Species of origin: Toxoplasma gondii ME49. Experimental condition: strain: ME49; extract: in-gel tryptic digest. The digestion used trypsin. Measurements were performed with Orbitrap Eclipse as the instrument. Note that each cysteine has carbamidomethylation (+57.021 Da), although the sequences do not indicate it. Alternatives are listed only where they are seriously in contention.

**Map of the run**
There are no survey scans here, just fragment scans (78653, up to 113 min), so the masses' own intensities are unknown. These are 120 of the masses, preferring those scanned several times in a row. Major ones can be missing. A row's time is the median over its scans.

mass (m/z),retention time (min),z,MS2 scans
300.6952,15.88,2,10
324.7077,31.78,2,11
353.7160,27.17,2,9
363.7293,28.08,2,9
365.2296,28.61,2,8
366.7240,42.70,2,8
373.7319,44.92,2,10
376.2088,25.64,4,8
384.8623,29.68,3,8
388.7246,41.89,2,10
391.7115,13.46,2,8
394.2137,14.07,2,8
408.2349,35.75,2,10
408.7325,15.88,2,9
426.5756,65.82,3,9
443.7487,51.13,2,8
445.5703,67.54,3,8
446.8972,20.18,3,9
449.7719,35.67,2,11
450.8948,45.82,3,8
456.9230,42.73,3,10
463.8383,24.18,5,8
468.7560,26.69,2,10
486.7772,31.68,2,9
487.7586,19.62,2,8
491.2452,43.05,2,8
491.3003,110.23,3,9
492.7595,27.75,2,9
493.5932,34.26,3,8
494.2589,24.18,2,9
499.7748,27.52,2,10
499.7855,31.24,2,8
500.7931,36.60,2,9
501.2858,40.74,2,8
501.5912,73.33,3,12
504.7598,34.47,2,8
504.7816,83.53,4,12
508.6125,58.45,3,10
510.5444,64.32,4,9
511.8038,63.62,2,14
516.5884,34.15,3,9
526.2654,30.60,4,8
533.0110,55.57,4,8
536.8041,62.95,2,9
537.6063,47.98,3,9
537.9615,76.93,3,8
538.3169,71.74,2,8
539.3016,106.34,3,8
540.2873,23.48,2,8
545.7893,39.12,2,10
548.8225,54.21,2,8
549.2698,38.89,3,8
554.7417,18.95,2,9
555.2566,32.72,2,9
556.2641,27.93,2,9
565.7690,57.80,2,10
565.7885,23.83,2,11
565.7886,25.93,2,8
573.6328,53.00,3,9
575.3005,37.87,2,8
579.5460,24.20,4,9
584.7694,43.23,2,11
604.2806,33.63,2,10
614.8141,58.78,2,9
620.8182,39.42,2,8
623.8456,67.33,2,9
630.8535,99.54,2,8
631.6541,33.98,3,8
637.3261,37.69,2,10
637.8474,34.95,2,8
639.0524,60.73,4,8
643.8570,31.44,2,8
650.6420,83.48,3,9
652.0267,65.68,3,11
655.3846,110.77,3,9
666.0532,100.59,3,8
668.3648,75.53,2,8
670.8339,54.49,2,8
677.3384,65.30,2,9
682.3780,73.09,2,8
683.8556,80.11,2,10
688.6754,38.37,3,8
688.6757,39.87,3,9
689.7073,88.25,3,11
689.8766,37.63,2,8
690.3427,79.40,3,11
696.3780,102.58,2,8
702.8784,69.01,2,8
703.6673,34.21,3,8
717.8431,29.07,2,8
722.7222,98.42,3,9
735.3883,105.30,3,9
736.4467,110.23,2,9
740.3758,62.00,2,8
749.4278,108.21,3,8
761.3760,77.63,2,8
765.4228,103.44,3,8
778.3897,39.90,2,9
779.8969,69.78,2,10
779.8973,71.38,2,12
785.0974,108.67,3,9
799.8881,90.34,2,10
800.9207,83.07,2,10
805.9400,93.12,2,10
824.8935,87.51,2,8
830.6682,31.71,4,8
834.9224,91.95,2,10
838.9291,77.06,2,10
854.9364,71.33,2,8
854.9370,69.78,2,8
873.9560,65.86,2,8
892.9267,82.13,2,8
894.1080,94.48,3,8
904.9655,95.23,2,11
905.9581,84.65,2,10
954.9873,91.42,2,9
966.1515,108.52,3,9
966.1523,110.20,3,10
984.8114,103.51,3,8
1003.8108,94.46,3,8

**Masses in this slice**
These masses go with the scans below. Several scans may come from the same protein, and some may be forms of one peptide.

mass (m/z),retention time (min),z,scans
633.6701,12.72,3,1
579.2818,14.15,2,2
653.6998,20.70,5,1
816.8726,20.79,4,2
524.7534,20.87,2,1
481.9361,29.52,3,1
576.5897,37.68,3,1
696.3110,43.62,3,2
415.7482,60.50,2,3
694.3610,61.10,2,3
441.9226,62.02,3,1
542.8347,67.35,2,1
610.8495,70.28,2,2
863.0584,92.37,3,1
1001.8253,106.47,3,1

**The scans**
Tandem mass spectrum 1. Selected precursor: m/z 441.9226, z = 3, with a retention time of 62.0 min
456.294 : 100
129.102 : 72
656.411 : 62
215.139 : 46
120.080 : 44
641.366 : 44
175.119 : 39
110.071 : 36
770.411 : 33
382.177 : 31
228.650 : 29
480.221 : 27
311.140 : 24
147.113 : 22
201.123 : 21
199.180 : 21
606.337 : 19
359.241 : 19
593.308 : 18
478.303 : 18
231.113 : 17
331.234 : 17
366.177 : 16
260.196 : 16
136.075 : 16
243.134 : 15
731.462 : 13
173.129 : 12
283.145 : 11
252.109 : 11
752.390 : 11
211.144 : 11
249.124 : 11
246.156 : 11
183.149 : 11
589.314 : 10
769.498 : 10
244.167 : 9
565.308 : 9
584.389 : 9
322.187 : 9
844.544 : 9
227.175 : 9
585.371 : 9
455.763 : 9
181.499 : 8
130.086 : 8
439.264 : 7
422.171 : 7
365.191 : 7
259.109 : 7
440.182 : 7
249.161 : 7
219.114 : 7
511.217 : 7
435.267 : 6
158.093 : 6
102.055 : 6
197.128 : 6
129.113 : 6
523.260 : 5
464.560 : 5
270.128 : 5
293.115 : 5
Rank 1: DLHNLFKPLAR
Conf.: 0.99
Identified fragments: 110.07 immonium H; 120.08 immonium F; 129.11 immonium R; 158.09 y1-NH3; 175.12 y1; 201.12 a2; 228.65 y4(2+); 246.16 y2; 359.24 y3; 365.19 int LHN; 366.18 b3; 439.26 y4-NH3; 456.29 y4; 480.22 b4; 565.31 a5; 584.39 y5; 593.31 b5; 731.46 y6; 844.54 y7

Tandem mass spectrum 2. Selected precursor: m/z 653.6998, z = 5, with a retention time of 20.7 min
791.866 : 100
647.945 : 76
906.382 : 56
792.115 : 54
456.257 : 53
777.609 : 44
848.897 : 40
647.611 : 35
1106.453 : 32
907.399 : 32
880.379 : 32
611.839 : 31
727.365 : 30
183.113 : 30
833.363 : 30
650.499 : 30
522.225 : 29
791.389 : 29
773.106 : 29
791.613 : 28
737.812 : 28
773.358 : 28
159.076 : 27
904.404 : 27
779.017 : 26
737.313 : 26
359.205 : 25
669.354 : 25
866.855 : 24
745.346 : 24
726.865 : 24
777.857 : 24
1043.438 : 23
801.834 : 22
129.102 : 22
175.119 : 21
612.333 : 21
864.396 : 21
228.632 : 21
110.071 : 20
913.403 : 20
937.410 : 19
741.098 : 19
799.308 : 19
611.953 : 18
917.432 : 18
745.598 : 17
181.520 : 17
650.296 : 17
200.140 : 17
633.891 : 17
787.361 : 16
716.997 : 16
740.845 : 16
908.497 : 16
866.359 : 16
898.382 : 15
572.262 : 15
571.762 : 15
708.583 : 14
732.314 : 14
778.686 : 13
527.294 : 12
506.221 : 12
Rank 1: TGEEEKKEGENAEHDEDDASRPAGGVAPPSR
Conf.: 0.99
Identified fragments: 110.07 immonium H; 159.08 b2; 175.12 y1; 228.63 y4(2+); 359.21 y3; 456.26 y4; 527.29 y5; 611.84 y13(2+); 611.95 y18(3+); 650.30 precursor-NH3(5+); 650.50 precursor-NH3(5+) iso1; 669.35 y14(2+); 726.87 y15(2+); 727.37 y15(2+) iso1; 778.69 y23(3+); 779.02 y23(3+) iso1; 791.39 y16(2+); 833.36 b15-H2O(2+); 848.90 y17(2+); 864.40 y25(3+); 880.38 b25(3+); 898.38 b16-NH3(2+); 908.50 y10; 913.40 b26(3+); 917.43 y18(2+)

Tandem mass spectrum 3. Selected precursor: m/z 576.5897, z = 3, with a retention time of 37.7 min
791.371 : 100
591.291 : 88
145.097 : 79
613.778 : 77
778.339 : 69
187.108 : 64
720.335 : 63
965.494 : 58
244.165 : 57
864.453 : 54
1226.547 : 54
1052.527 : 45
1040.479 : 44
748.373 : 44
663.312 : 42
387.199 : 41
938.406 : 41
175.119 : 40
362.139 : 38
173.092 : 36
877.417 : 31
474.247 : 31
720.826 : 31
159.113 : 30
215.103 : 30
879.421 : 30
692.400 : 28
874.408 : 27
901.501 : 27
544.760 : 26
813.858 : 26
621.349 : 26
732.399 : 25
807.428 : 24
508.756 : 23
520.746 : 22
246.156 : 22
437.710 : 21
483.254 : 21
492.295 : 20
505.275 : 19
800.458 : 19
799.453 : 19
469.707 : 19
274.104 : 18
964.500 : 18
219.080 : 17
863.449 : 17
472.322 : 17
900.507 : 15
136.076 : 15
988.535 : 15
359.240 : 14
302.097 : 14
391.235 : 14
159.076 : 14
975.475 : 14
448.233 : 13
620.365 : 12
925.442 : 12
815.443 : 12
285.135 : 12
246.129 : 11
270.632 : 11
Rank 1: TADDVGEYEGDKSWR
Conf.: 0.99
Identified fragments: 136.08 immonium Y; 145.10 a2; 173.09 b2; 175.12 y1; 302.10 int ADD; 448.23 y3; 520.75 y8(2+); 613.78 y10(2+); 663.31 y11(2+); 720.83 y12(2+); 748.37 y6; 778.34 y13(2+); 813.86 y14(2+); 877.42 y7; 1040.48 y8; 1226.55 y10

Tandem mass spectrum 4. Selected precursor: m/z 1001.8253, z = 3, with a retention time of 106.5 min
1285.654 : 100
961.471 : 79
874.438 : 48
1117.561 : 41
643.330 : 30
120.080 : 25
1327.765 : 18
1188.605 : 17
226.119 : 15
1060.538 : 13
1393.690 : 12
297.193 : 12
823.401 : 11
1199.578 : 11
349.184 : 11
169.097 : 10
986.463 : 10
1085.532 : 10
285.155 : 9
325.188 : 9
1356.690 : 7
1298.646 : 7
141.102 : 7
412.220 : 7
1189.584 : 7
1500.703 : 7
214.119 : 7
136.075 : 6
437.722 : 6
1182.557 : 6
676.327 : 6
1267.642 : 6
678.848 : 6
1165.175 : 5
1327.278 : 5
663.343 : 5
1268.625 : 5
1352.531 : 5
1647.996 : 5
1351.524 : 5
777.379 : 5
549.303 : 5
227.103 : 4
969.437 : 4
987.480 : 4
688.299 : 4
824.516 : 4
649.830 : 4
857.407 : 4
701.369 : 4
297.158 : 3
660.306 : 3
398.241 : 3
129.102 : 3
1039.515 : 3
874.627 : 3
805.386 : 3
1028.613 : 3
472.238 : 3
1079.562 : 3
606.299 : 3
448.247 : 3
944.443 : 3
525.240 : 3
Rank 1: VGQLYDFYVNVSDFAPAGVSPNNTVSSR
Conf.: 0.99
Identified fragments: 120.08 immonium F; 129.10 a2; 136.08 immonium Y; 141.10 int AP-CO; 169.10 int AP; 214.12 int VN; 226.12 int PAG; 285.16 b3; 297.16 int APAG; 325.19 int PAGV; 349.18 y3; 398.24 b4; 412.22 int PAGVS; 437.72 y8(2+); 448.25 y4; 472.24 y9-H2O(2+); 549.30 y5; 643.33 y13(2+); 663.34 y6; 676.33 b6; 678.85 y14(2+); 777.38 y7; 805.39 b7-H2O; 823.40 b7; 857.41 y8-NH3; 874.44 y8; 944.44 y9-NH3; 961.47 y9; 969.44 b8-NH3; 986.46 b8; 1060.54 y10; 1085.53 b9; 1117.56 y11; 1182.56 b10-NH3; 1188.61 y12; 1199.58 b10; 1267.64 y13-H2O; 1268.63 y13-NH3; 1285.65 y13; 1298.65 b11; 1356.69 y14; 1500.70 b13

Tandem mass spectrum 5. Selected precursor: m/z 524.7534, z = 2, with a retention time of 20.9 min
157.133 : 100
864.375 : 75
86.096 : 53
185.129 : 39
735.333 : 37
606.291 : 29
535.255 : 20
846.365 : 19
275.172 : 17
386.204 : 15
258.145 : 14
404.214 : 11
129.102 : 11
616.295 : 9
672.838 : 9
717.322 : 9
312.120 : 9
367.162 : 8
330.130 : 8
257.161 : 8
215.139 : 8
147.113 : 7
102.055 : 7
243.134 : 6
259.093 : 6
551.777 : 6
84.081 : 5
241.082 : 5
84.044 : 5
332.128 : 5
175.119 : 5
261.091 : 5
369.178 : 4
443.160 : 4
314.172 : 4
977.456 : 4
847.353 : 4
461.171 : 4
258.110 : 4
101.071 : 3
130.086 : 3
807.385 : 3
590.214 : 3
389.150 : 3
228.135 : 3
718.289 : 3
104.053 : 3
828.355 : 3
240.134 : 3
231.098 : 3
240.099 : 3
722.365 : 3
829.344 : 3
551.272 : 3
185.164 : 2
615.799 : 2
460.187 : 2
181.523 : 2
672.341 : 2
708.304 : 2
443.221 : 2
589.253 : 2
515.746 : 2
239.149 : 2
Rank 1: LAEMEEAQK
Conf.: 0.35
Other candidates: LAEEMEAQK, 0.15; LAEMEAEQK, 0.05
Identified fragments, assuming the first: 84.04 immonium E-H2O; 84.08 immonium K-NH3; 86.10 immonium L/I; 101.07 immonium Q; 102.06 immonium E; 104.05 immonium M; 129.10 y1-H2O; 130.09 y1-NH3; 147.11 y1; 157.13 a2; 185.13 b2; 231.10 int EE-CO; 241.08 int EE-H2O; 257.16 y2-H2O; 258.15 y2-NH3; 259.09 int EE; 261.09 int EM; 275.17 y2; 312.12 int EEA-H2O; 314.17 b3; 330.13 int EEA; 332.13 int AEM; 461.17 int AEME; 515.75 precursor-H2O(2+); 717.32 y6-H2O; 735.33 y6; 846.37 y7-H2O; 847.35 y7-NH3; 864.38 y7

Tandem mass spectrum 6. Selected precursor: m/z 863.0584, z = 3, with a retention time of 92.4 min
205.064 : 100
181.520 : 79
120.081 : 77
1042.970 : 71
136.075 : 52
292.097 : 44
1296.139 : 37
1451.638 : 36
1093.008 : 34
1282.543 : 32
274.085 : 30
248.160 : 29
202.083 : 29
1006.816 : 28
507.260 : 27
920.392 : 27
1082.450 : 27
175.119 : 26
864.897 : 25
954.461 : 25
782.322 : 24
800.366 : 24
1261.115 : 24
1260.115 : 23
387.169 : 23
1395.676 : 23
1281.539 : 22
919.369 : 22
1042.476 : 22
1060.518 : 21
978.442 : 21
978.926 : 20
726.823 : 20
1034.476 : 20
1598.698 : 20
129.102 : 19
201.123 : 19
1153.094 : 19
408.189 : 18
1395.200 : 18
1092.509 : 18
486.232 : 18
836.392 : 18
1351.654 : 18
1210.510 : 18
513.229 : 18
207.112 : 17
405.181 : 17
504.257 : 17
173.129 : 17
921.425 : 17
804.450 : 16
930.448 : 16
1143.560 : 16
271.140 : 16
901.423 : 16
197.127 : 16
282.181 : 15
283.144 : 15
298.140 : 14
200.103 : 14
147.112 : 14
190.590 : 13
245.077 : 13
Rank 1: M[Oxidation]GSLVEDLGAFGLAQYHCDVCTK
Conf.: 0.99
Identified fragments: 120.08 immonium F; 129.10 y1-H2O; 136.08 immonium Y; 147.11 y1; 205.06 b2; 248.16 y2; 274.09 b3-H2O; 292.10 b3; 387.17 b4-H2O; 405.18 b4; 408.19 y3; 486.23 b5-H2O; 504.26 b5; 507.26 y4; 782.32 y6; 919.37 y7; 1042.48 y18(2+); 1082.45 y8; 1210.51 y9; 1281.54 y10; 1282.54 y10 iso1; 1451.64 y12; 1598.70 y13

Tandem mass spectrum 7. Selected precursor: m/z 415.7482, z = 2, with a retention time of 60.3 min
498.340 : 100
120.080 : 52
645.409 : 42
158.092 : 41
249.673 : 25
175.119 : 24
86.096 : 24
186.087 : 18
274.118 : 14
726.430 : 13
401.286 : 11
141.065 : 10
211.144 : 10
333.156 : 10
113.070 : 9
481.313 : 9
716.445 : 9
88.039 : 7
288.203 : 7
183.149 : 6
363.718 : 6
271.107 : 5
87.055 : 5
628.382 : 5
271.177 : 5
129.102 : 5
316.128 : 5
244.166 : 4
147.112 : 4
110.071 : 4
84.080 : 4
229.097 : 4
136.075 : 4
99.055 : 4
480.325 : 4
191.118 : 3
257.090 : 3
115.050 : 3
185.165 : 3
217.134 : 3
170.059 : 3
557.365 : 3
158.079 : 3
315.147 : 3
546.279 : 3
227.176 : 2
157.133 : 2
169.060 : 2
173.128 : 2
Rank 1: NAFPLLR
Conf.: 0.99
Identified fragments: 86.10 immonium L/I; 87.06 a1; 120.08 immonium F; 158.09 a2; 169.06 b2-NH3; 175.12 y1; 183.15 int PL-CO; 186.09 b2; 211.14 int PL; 227.18 int LL; 249.67 y4(2+); 271.18 y2-NH3; 288.20 y2; 315.15 b3-H2O; 316.13 b3-NH3; 333.16 b3; 401.29 y3; 481.31 y4-NH3; 498.34 y4; 628.38 y5-NH3; 645.41 y5; 716.45 y6

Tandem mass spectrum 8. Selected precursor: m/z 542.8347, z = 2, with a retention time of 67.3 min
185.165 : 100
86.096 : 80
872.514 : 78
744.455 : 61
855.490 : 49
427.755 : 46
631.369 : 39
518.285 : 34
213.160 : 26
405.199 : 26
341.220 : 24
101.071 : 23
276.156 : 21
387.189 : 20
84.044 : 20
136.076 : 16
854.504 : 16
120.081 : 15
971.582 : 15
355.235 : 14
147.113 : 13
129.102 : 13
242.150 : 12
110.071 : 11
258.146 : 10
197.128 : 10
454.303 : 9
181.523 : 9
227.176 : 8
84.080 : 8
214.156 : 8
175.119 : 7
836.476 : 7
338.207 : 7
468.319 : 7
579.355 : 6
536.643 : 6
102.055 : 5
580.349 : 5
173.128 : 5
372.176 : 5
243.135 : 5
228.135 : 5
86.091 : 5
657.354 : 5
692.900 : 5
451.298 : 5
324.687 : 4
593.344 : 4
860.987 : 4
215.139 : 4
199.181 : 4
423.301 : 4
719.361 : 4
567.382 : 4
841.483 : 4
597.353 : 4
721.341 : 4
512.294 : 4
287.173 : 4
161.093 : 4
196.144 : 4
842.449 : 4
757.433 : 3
Rank 1: LVQLLIEEK
Conf.: 0.99
Identified fragments: 84.04 immonium E-H2O; 84.08 immonium K-NH3; 86.10 immonium L/I; 101.07 immonium Q; 102.06 immonium E; 129.10 y1-H2O; 147.11 y1; 185.17 a2; 199.18 int LL-CO; 213.16 b2; 214.16 int QL-CO; 215.14 int IE-CO; 227.18 int LL; 228.14 int VQ; 242.15 int QL; 243.14 int IE; 258.15 y2-H2O; 276.16 y2; 341.22 b3; 355.24 int QLL; 372.18 int IEE; 387.19 y3-H2O; 405.20 y3; 427.76 y7-H2O(2+); 454.30 b4; 468.32 int QLLI; 518.29 y4; 567.38 b5; 631.37 y5; 744.46 y6; 854.50 y7-H2O; 855.49 y7-NH3; 872.51 y7; 971.58 y8

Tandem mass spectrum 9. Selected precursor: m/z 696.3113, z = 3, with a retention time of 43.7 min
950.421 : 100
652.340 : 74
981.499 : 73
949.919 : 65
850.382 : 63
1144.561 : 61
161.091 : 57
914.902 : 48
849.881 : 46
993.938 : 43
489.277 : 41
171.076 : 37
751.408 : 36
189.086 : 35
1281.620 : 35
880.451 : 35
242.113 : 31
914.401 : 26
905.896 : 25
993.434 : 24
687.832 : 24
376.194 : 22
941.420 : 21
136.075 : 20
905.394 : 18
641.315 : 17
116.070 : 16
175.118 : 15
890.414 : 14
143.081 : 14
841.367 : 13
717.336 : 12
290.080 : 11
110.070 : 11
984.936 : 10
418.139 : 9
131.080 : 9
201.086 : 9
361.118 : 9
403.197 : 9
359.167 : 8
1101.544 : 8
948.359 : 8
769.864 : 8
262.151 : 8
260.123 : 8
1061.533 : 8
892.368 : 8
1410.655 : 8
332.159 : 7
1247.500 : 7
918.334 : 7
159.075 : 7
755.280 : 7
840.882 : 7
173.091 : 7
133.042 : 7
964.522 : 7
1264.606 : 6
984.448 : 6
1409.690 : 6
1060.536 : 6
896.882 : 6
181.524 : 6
Rank 1: TSAECEQHYTEVYLNSR
Conf.: 0.99
Identified fragments: 110.07 immonium H; 131.08 int SA-CO; 133.04 immonium C(cam); 136.08 immonium Y; 159.08 int SA; 161.09 a2; 171.08 b2-H2O; 173.09 int AE-CO; 175.12 y1; 189.09 b2; 201.09 int AE; 242.11 b3-H2O; 260.12 b3; 262.15 y2; 290.08 int EC; 359.17 y3-NH3; 361.12 int AEC; 376.19 y3; 418.14 int CEQ; 489.28 y4; 641.32 y10(2+); 652.34 y5; 751.41 y6; 769.86 y12(2+); 840.88 y13-H2O(2+); 841.37 y13-NH3(2+); 849.88 y13(2+); 850.38 y13(2+) iso1; 880.45 y7; 905.39 y14-H2O(2+); 905.90 y14-H2O(2+) iso1; 914.40 y14(2+); 914.90 y14(2+) iso1; 949.92 y15(2+); 950.42 y15(2+) iso1; 981.50 y8; 993.43 y16(2+); 993.94 y16(2+) iso1; 1144.56 y9; 1281.62 y10; 1409.69 y11

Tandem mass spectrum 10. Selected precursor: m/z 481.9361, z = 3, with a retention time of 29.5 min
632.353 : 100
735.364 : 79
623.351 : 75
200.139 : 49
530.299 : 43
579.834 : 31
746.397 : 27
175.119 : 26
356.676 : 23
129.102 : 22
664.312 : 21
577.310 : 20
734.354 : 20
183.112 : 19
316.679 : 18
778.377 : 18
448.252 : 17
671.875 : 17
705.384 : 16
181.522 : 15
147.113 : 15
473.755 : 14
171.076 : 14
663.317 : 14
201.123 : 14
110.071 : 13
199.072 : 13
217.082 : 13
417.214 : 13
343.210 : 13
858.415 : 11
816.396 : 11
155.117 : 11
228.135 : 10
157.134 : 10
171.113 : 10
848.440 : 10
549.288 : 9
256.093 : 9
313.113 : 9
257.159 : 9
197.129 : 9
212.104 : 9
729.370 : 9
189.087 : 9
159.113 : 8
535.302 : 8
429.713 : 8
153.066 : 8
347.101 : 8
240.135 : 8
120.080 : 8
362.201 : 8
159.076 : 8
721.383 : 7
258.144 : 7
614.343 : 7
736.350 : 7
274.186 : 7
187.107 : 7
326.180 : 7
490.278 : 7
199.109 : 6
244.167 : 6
Rank 1: TPSVLLSGEQTRR
Conf.: 0.99
Identified fragments: 171.11 a2; 175.12 y1; 199.11 b2; 258.14 a3; 417.21 y7(2+); 448.25 y12(3+); 473.76 y8(2+); 530.30 y9(2+); 579.83 y10(2+); 614.34 y11-H2O(2+); 623.35 y11(2+); 671.88 y12(2+); 729.37 y6-NH3; 746.40 y6; 816.40 y7-NH3

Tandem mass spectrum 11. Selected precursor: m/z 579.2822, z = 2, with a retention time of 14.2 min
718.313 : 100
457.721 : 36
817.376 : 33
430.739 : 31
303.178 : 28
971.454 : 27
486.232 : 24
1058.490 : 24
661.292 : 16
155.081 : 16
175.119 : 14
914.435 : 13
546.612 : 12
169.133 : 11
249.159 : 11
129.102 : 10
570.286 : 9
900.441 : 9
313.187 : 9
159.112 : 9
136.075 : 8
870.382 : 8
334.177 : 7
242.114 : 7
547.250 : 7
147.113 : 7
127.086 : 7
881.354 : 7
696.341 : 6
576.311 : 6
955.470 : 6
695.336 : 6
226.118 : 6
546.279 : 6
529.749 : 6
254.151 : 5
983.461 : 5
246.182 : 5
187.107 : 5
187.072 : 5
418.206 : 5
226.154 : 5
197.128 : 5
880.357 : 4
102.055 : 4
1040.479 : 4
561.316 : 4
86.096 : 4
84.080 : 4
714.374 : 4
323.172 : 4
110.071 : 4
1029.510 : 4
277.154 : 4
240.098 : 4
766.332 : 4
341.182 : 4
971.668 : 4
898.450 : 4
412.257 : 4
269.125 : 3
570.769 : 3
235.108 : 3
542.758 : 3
Rank 1: VSGPVGNEDQR
Conf.: 0.99
Identified fragments: 102.06 immonium E; 127.09 int GP-CO; 155.08 int GP; 159.11 a2; 169.13 int PV-CO; 175.12 y1; 187.11 b2; 197.13 int PV; 226.12 b3-H2O; 242.11 int SGP; 254.15 int GPV; 303.18 y2; 313.19 a4; 323.17 b4-H2O; 341.18 b4; 418.21 y3; 457.72 y8(2+); 486.23 y9(2+); 529.75 y10(2+); 547.25 y4; 570.77 precursor-NH3(2+); 661.29 y5; 718.31 y6; 817.38 y7; 914.44 y8; 971.45 y9; 1040.48 y10-H2O; 1058.49 y10

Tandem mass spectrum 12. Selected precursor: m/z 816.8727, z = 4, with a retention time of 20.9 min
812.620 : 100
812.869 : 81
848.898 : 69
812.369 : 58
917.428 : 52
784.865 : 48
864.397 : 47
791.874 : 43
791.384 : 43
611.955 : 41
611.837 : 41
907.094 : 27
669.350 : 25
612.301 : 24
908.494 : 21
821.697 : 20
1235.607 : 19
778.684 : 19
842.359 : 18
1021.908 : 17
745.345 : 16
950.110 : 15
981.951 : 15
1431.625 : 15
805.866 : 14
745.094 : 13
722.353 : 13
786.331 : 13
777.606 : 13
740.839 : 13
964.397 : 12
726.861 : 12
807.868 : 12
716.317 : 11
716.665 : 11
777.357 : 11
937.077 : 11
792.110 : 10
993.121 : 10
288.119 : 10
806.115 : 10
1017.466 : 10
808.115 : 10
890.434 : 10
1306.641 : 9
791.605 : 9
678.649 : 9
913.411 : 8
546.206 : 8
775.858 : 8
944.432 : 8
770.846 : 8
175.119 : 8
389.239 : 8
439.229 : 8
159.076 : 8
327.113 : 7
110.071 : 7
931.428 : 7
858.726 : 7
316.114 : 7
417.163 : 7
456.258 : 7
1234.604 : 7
The same neutral mass as scan 2, at another charge and at about the same time. Shared peaks include scan 2's y14(2+), y15(2+), y16(2+), y17(2+), y18(2+), y18(3+), y23(3+) and y25(3+).
Rank 1: TGEEEKKEGENAEHDEDDASRPAGGVAPPSR
Conf.: 0.99
Identified fragments: 110.07 immonium H; 159.08 b2; 175.12 y1; 288.12 b3; 316.11 int GEE; 417.16 b4; 439.23 y4-NH3; 456.26 y4; 546.21 b5; 611.84 y13(2+); 611.96 y18(3+); 669.35 y14(2+); 678.65 y20(3+); 716.32 b13(2+); 716.67 y21(3+); 726.86 y15(2+); 745.09 y28(4+); 745.35 y28(4+) iso1; 777.36 y29(4+); 777.61 y29(4+) iso1; 778.68 y23(3+); 786.33 b21(3+); 791.38 y16(2+); 791.61 y30(4+); 812.37 precursor-H2O(4+); 812.62 precursor-NH3(4+); 812.87 precursor-NH3(4+) iso1; 821.70 y24(3+); 842.36 b15(2+); 848.90 y17(2+); 864.40 y25(3+); 907.09 y26(3+); 908.49 y10; 917.43 y18(2+); 937.08 b27(3+); 950.11 y27(3+); 964.40 b17(2+); 981.95 y19(2+); 993.12 y28(3+); 1017.47 y20(2+); 1021.91 b18(2+); 1431.63 b13

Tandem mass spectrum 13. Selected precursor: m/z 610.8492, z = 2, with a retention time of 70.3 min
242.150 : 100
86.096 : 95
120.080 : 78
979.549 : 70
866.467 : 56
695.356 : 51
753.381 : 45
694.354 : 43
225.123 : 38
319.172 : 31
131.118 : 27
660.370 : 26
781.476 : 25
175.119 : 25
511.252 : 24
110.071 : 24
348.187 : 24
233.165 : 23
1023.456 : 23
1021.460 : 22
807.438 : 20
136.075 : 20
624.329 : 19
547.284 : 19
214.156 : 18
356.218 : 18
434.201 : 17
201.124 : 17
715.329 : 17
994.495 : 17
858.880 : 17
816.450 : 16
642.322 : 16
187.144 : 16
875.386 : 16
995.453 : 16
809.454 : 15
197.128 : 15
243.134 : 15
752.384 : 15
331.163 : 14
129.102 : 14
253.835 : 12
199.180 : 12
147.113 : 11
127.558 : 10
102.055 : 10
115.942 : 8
Rank 1: LQIIEIYNSK
Conf.: 0.99
Identified fragments: 86.10 immonium L/I; 102.06 immonium E; 129.10 y1-H2O; 136.08 immonium Y; 147.11 y1; 214.16 a2; 225.12 b2-NH3; 242.15 b2; 243.13 int IE; 331.16 y3-NH3; 348.19 y3; 356.22 int IIE; 511.25 y4; 624.33 y5; 753.38 y6; 866.47 y7; 979.55 y8
Likely interfering peptide: RAEEETGTFIFLDGSR (3+), giving 175.12 y1; 319.17 y3; 434.20 y4; 547.28 y5; 694.35 y6; 807.44 y7; 1021.46 b9

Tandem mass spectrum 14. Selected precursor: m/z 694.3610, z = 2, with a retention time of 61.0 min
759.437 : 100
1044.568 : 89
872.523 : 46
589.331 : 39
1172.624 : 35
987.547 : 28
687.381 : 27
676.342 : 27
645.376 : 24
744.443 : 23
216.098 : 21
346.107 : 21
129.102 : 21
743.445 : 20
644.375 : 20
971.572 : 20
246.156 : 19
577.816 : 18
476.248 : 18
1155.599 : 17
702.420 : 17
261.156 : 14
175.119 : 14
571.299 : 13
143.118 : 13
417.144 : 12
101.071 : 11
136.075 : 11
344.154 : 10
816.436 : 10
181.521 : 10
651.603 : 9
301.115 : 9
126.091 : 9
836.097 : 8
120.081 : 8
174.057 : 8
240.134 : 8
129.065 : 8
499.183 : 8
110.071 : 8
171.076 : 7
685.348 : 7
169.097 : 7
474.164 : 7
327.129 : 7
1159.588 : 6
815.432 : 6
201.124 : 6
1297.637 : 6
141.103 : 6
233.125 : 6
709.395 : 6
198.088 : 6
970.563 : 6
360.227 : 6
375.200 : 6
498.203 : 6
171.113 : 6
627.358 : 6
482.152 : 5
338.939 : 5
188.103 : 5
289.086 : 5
Rank 1: TNQGDLGLLTEAR
Conf.: 0.99
Identified fragments: 101.07 immonium Q; 143.12 int LG-CO; 171.11 int LG; 175.12 y1; 188.10 a2; 198.09 b2-H2O; 216.10 b2; 246.16 y2; 301.12 int QGD; 327.13 b3-NH3; 344.15 b3; 375.20 y3; 476.25 y4; 499.18 b5-NH3; 577.82 y11-H2O(2+); 589.33 y5; 702.42 y6; 759.44 y7; 872.52 y8; 987.55 y9; 1044.57 y10; 1155.60 y11-NH3; 1172.62 y11

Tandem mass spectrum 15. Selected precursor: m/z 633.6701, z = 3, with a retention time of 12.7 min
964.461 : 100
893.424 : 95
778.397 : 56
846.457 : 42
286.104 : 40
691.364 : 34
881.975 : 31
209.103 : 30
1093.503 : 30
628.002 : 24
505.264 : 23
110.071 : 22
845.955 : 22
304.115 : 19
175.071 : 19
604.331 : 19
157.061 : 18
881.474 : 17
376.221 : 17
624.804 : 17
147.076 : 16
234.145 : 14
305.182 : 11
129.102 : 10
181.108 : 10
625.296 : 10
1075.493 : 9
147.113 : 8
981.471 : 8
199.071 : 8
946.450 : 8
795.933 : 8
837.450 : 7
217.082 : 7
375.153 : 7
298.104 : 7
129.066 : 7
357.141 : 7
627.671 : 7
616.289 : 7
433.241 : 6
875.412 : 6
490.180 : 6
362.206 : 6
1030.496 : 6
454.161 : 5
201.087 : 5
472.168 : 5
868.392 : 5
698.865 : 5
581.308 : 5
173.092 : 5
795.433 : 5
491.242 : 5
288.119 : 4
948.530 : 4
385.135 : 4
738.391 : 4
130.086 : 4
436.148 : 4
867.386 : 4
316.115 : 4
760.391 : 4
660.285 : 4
Rank 1: HATAQQTGRPLPHAASGAK
Conf.: 0.90
Identified fragments: 110.07 immonium H; 129.10 y1-H2O; 130.09 y1-NH3; 147.11 y1; 173.09 y4-NH3(2+); 181.11 a2; 209.10 b2; 362.21 y4; 433.24 y5; 491.24 b5-H2O; 581.31 b11(2+); 627.67 precursor-H2O(3+); 628.00 precursor-NH3(3+); 738.39 y8; 760.39 b15-H2O(2+); 795.43 y16(2+); 795.93 y16(2+) iso1; 837.45 y17-NH3(2+); 845.96 y17(2+); 846.46 y17(2+) iso1; 881.47 y18(2+); 881.98 y18(2+) iso1; 948.53 y10

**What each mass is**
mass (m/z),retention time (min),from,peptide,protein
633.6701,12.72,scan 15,HATAQQTGRPLPHAASGAK,ADA2-A transcriptional co-activator SAGA component (A0A125YNL9)
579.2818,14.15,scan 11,VSGPVGNEDQR,ADA2-A transcriptional co-activator SAGA component (A0A125YNL9)
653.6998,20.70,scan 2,TGEEEKKEGENAEHDEDDASRPAGGVAPPSR,ADA2-A transcriptional co-activator SAGA component (A0A125YNL9)
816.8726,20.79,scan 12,TGEEEKKEGENAEHDEDDASRPAGGVAPPSR,ADA2-A transcriptional co-activator SAGA component (A0A125YNL9)
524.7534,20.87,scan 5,LAEMEEAQK (only a guess),"ADA2-A transcriptional co-activator SAGA component (A0A125YNL9), if the peptide is right"
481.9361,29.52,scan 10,TPSVLLSGEQTRR,ADA2-A transcriptional co-activator SAGA component (A0A125YNL9)
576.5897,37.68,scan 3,TADDVGEYEGDKSWR,ADA2-A transcriptional co-activator SAGA component (A0A125YNL9)
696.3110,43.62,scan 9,TSAECEQHYTEVYLNSR,ADA2-A transcriptional co-activator SAGA component (A0A125YNL9)
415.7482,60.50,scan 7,NAFPLLR,ADA2-A transcriptional co-activator SAGA component (A0A125YNL9)
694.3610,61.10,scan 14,TNQGDLGLLTEAR,ADA2-A transcriptional co-activator SAGA component (A0A125YNL9)
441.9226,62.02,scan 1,DLHNLFKPLAR,ADA2-A transcriptional co-activator SAGA component (A0A125YNL9)
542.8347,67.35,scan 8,LVQLLIEEK,ADA2-A transcriptional co-activator SAGA component (A0A125YNL9)
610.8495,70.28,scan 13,LQIIEIYNSK,ADA2-A transcriptional co-activator SAGA component (A0A125YNL9)
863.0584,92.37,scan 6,M[Oxidation]GSLVEDLGAFGLAQYHCDVCTK,ADA2-A transcriptional co-activator SAGA component (A0A125YNL9)
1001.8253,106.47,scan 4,VGQLYDFYVNVSDFAPAGVSPNNTVSSR,ADA2-A transcriptional co-activator SAGA component (A0A125YNL9)

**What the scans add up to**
- Scans 1, 2, 3, 4, 6, 7, 8, 9, 10, 11, 12, 13, 14 and 15: 13 peptides of ADA2-A transcriptional co-activator SAGA component (TGME49_217050, A0A125YNL9). These scans cover residues 224-236, 446-456, 513-535, 581-587, 626-642, 681-711, 761-770, 805-815, 825-833, 852-866, 893-911, 1068-1095 and 1188-1200 of its 1203 residues. Scan 5 may belong here too.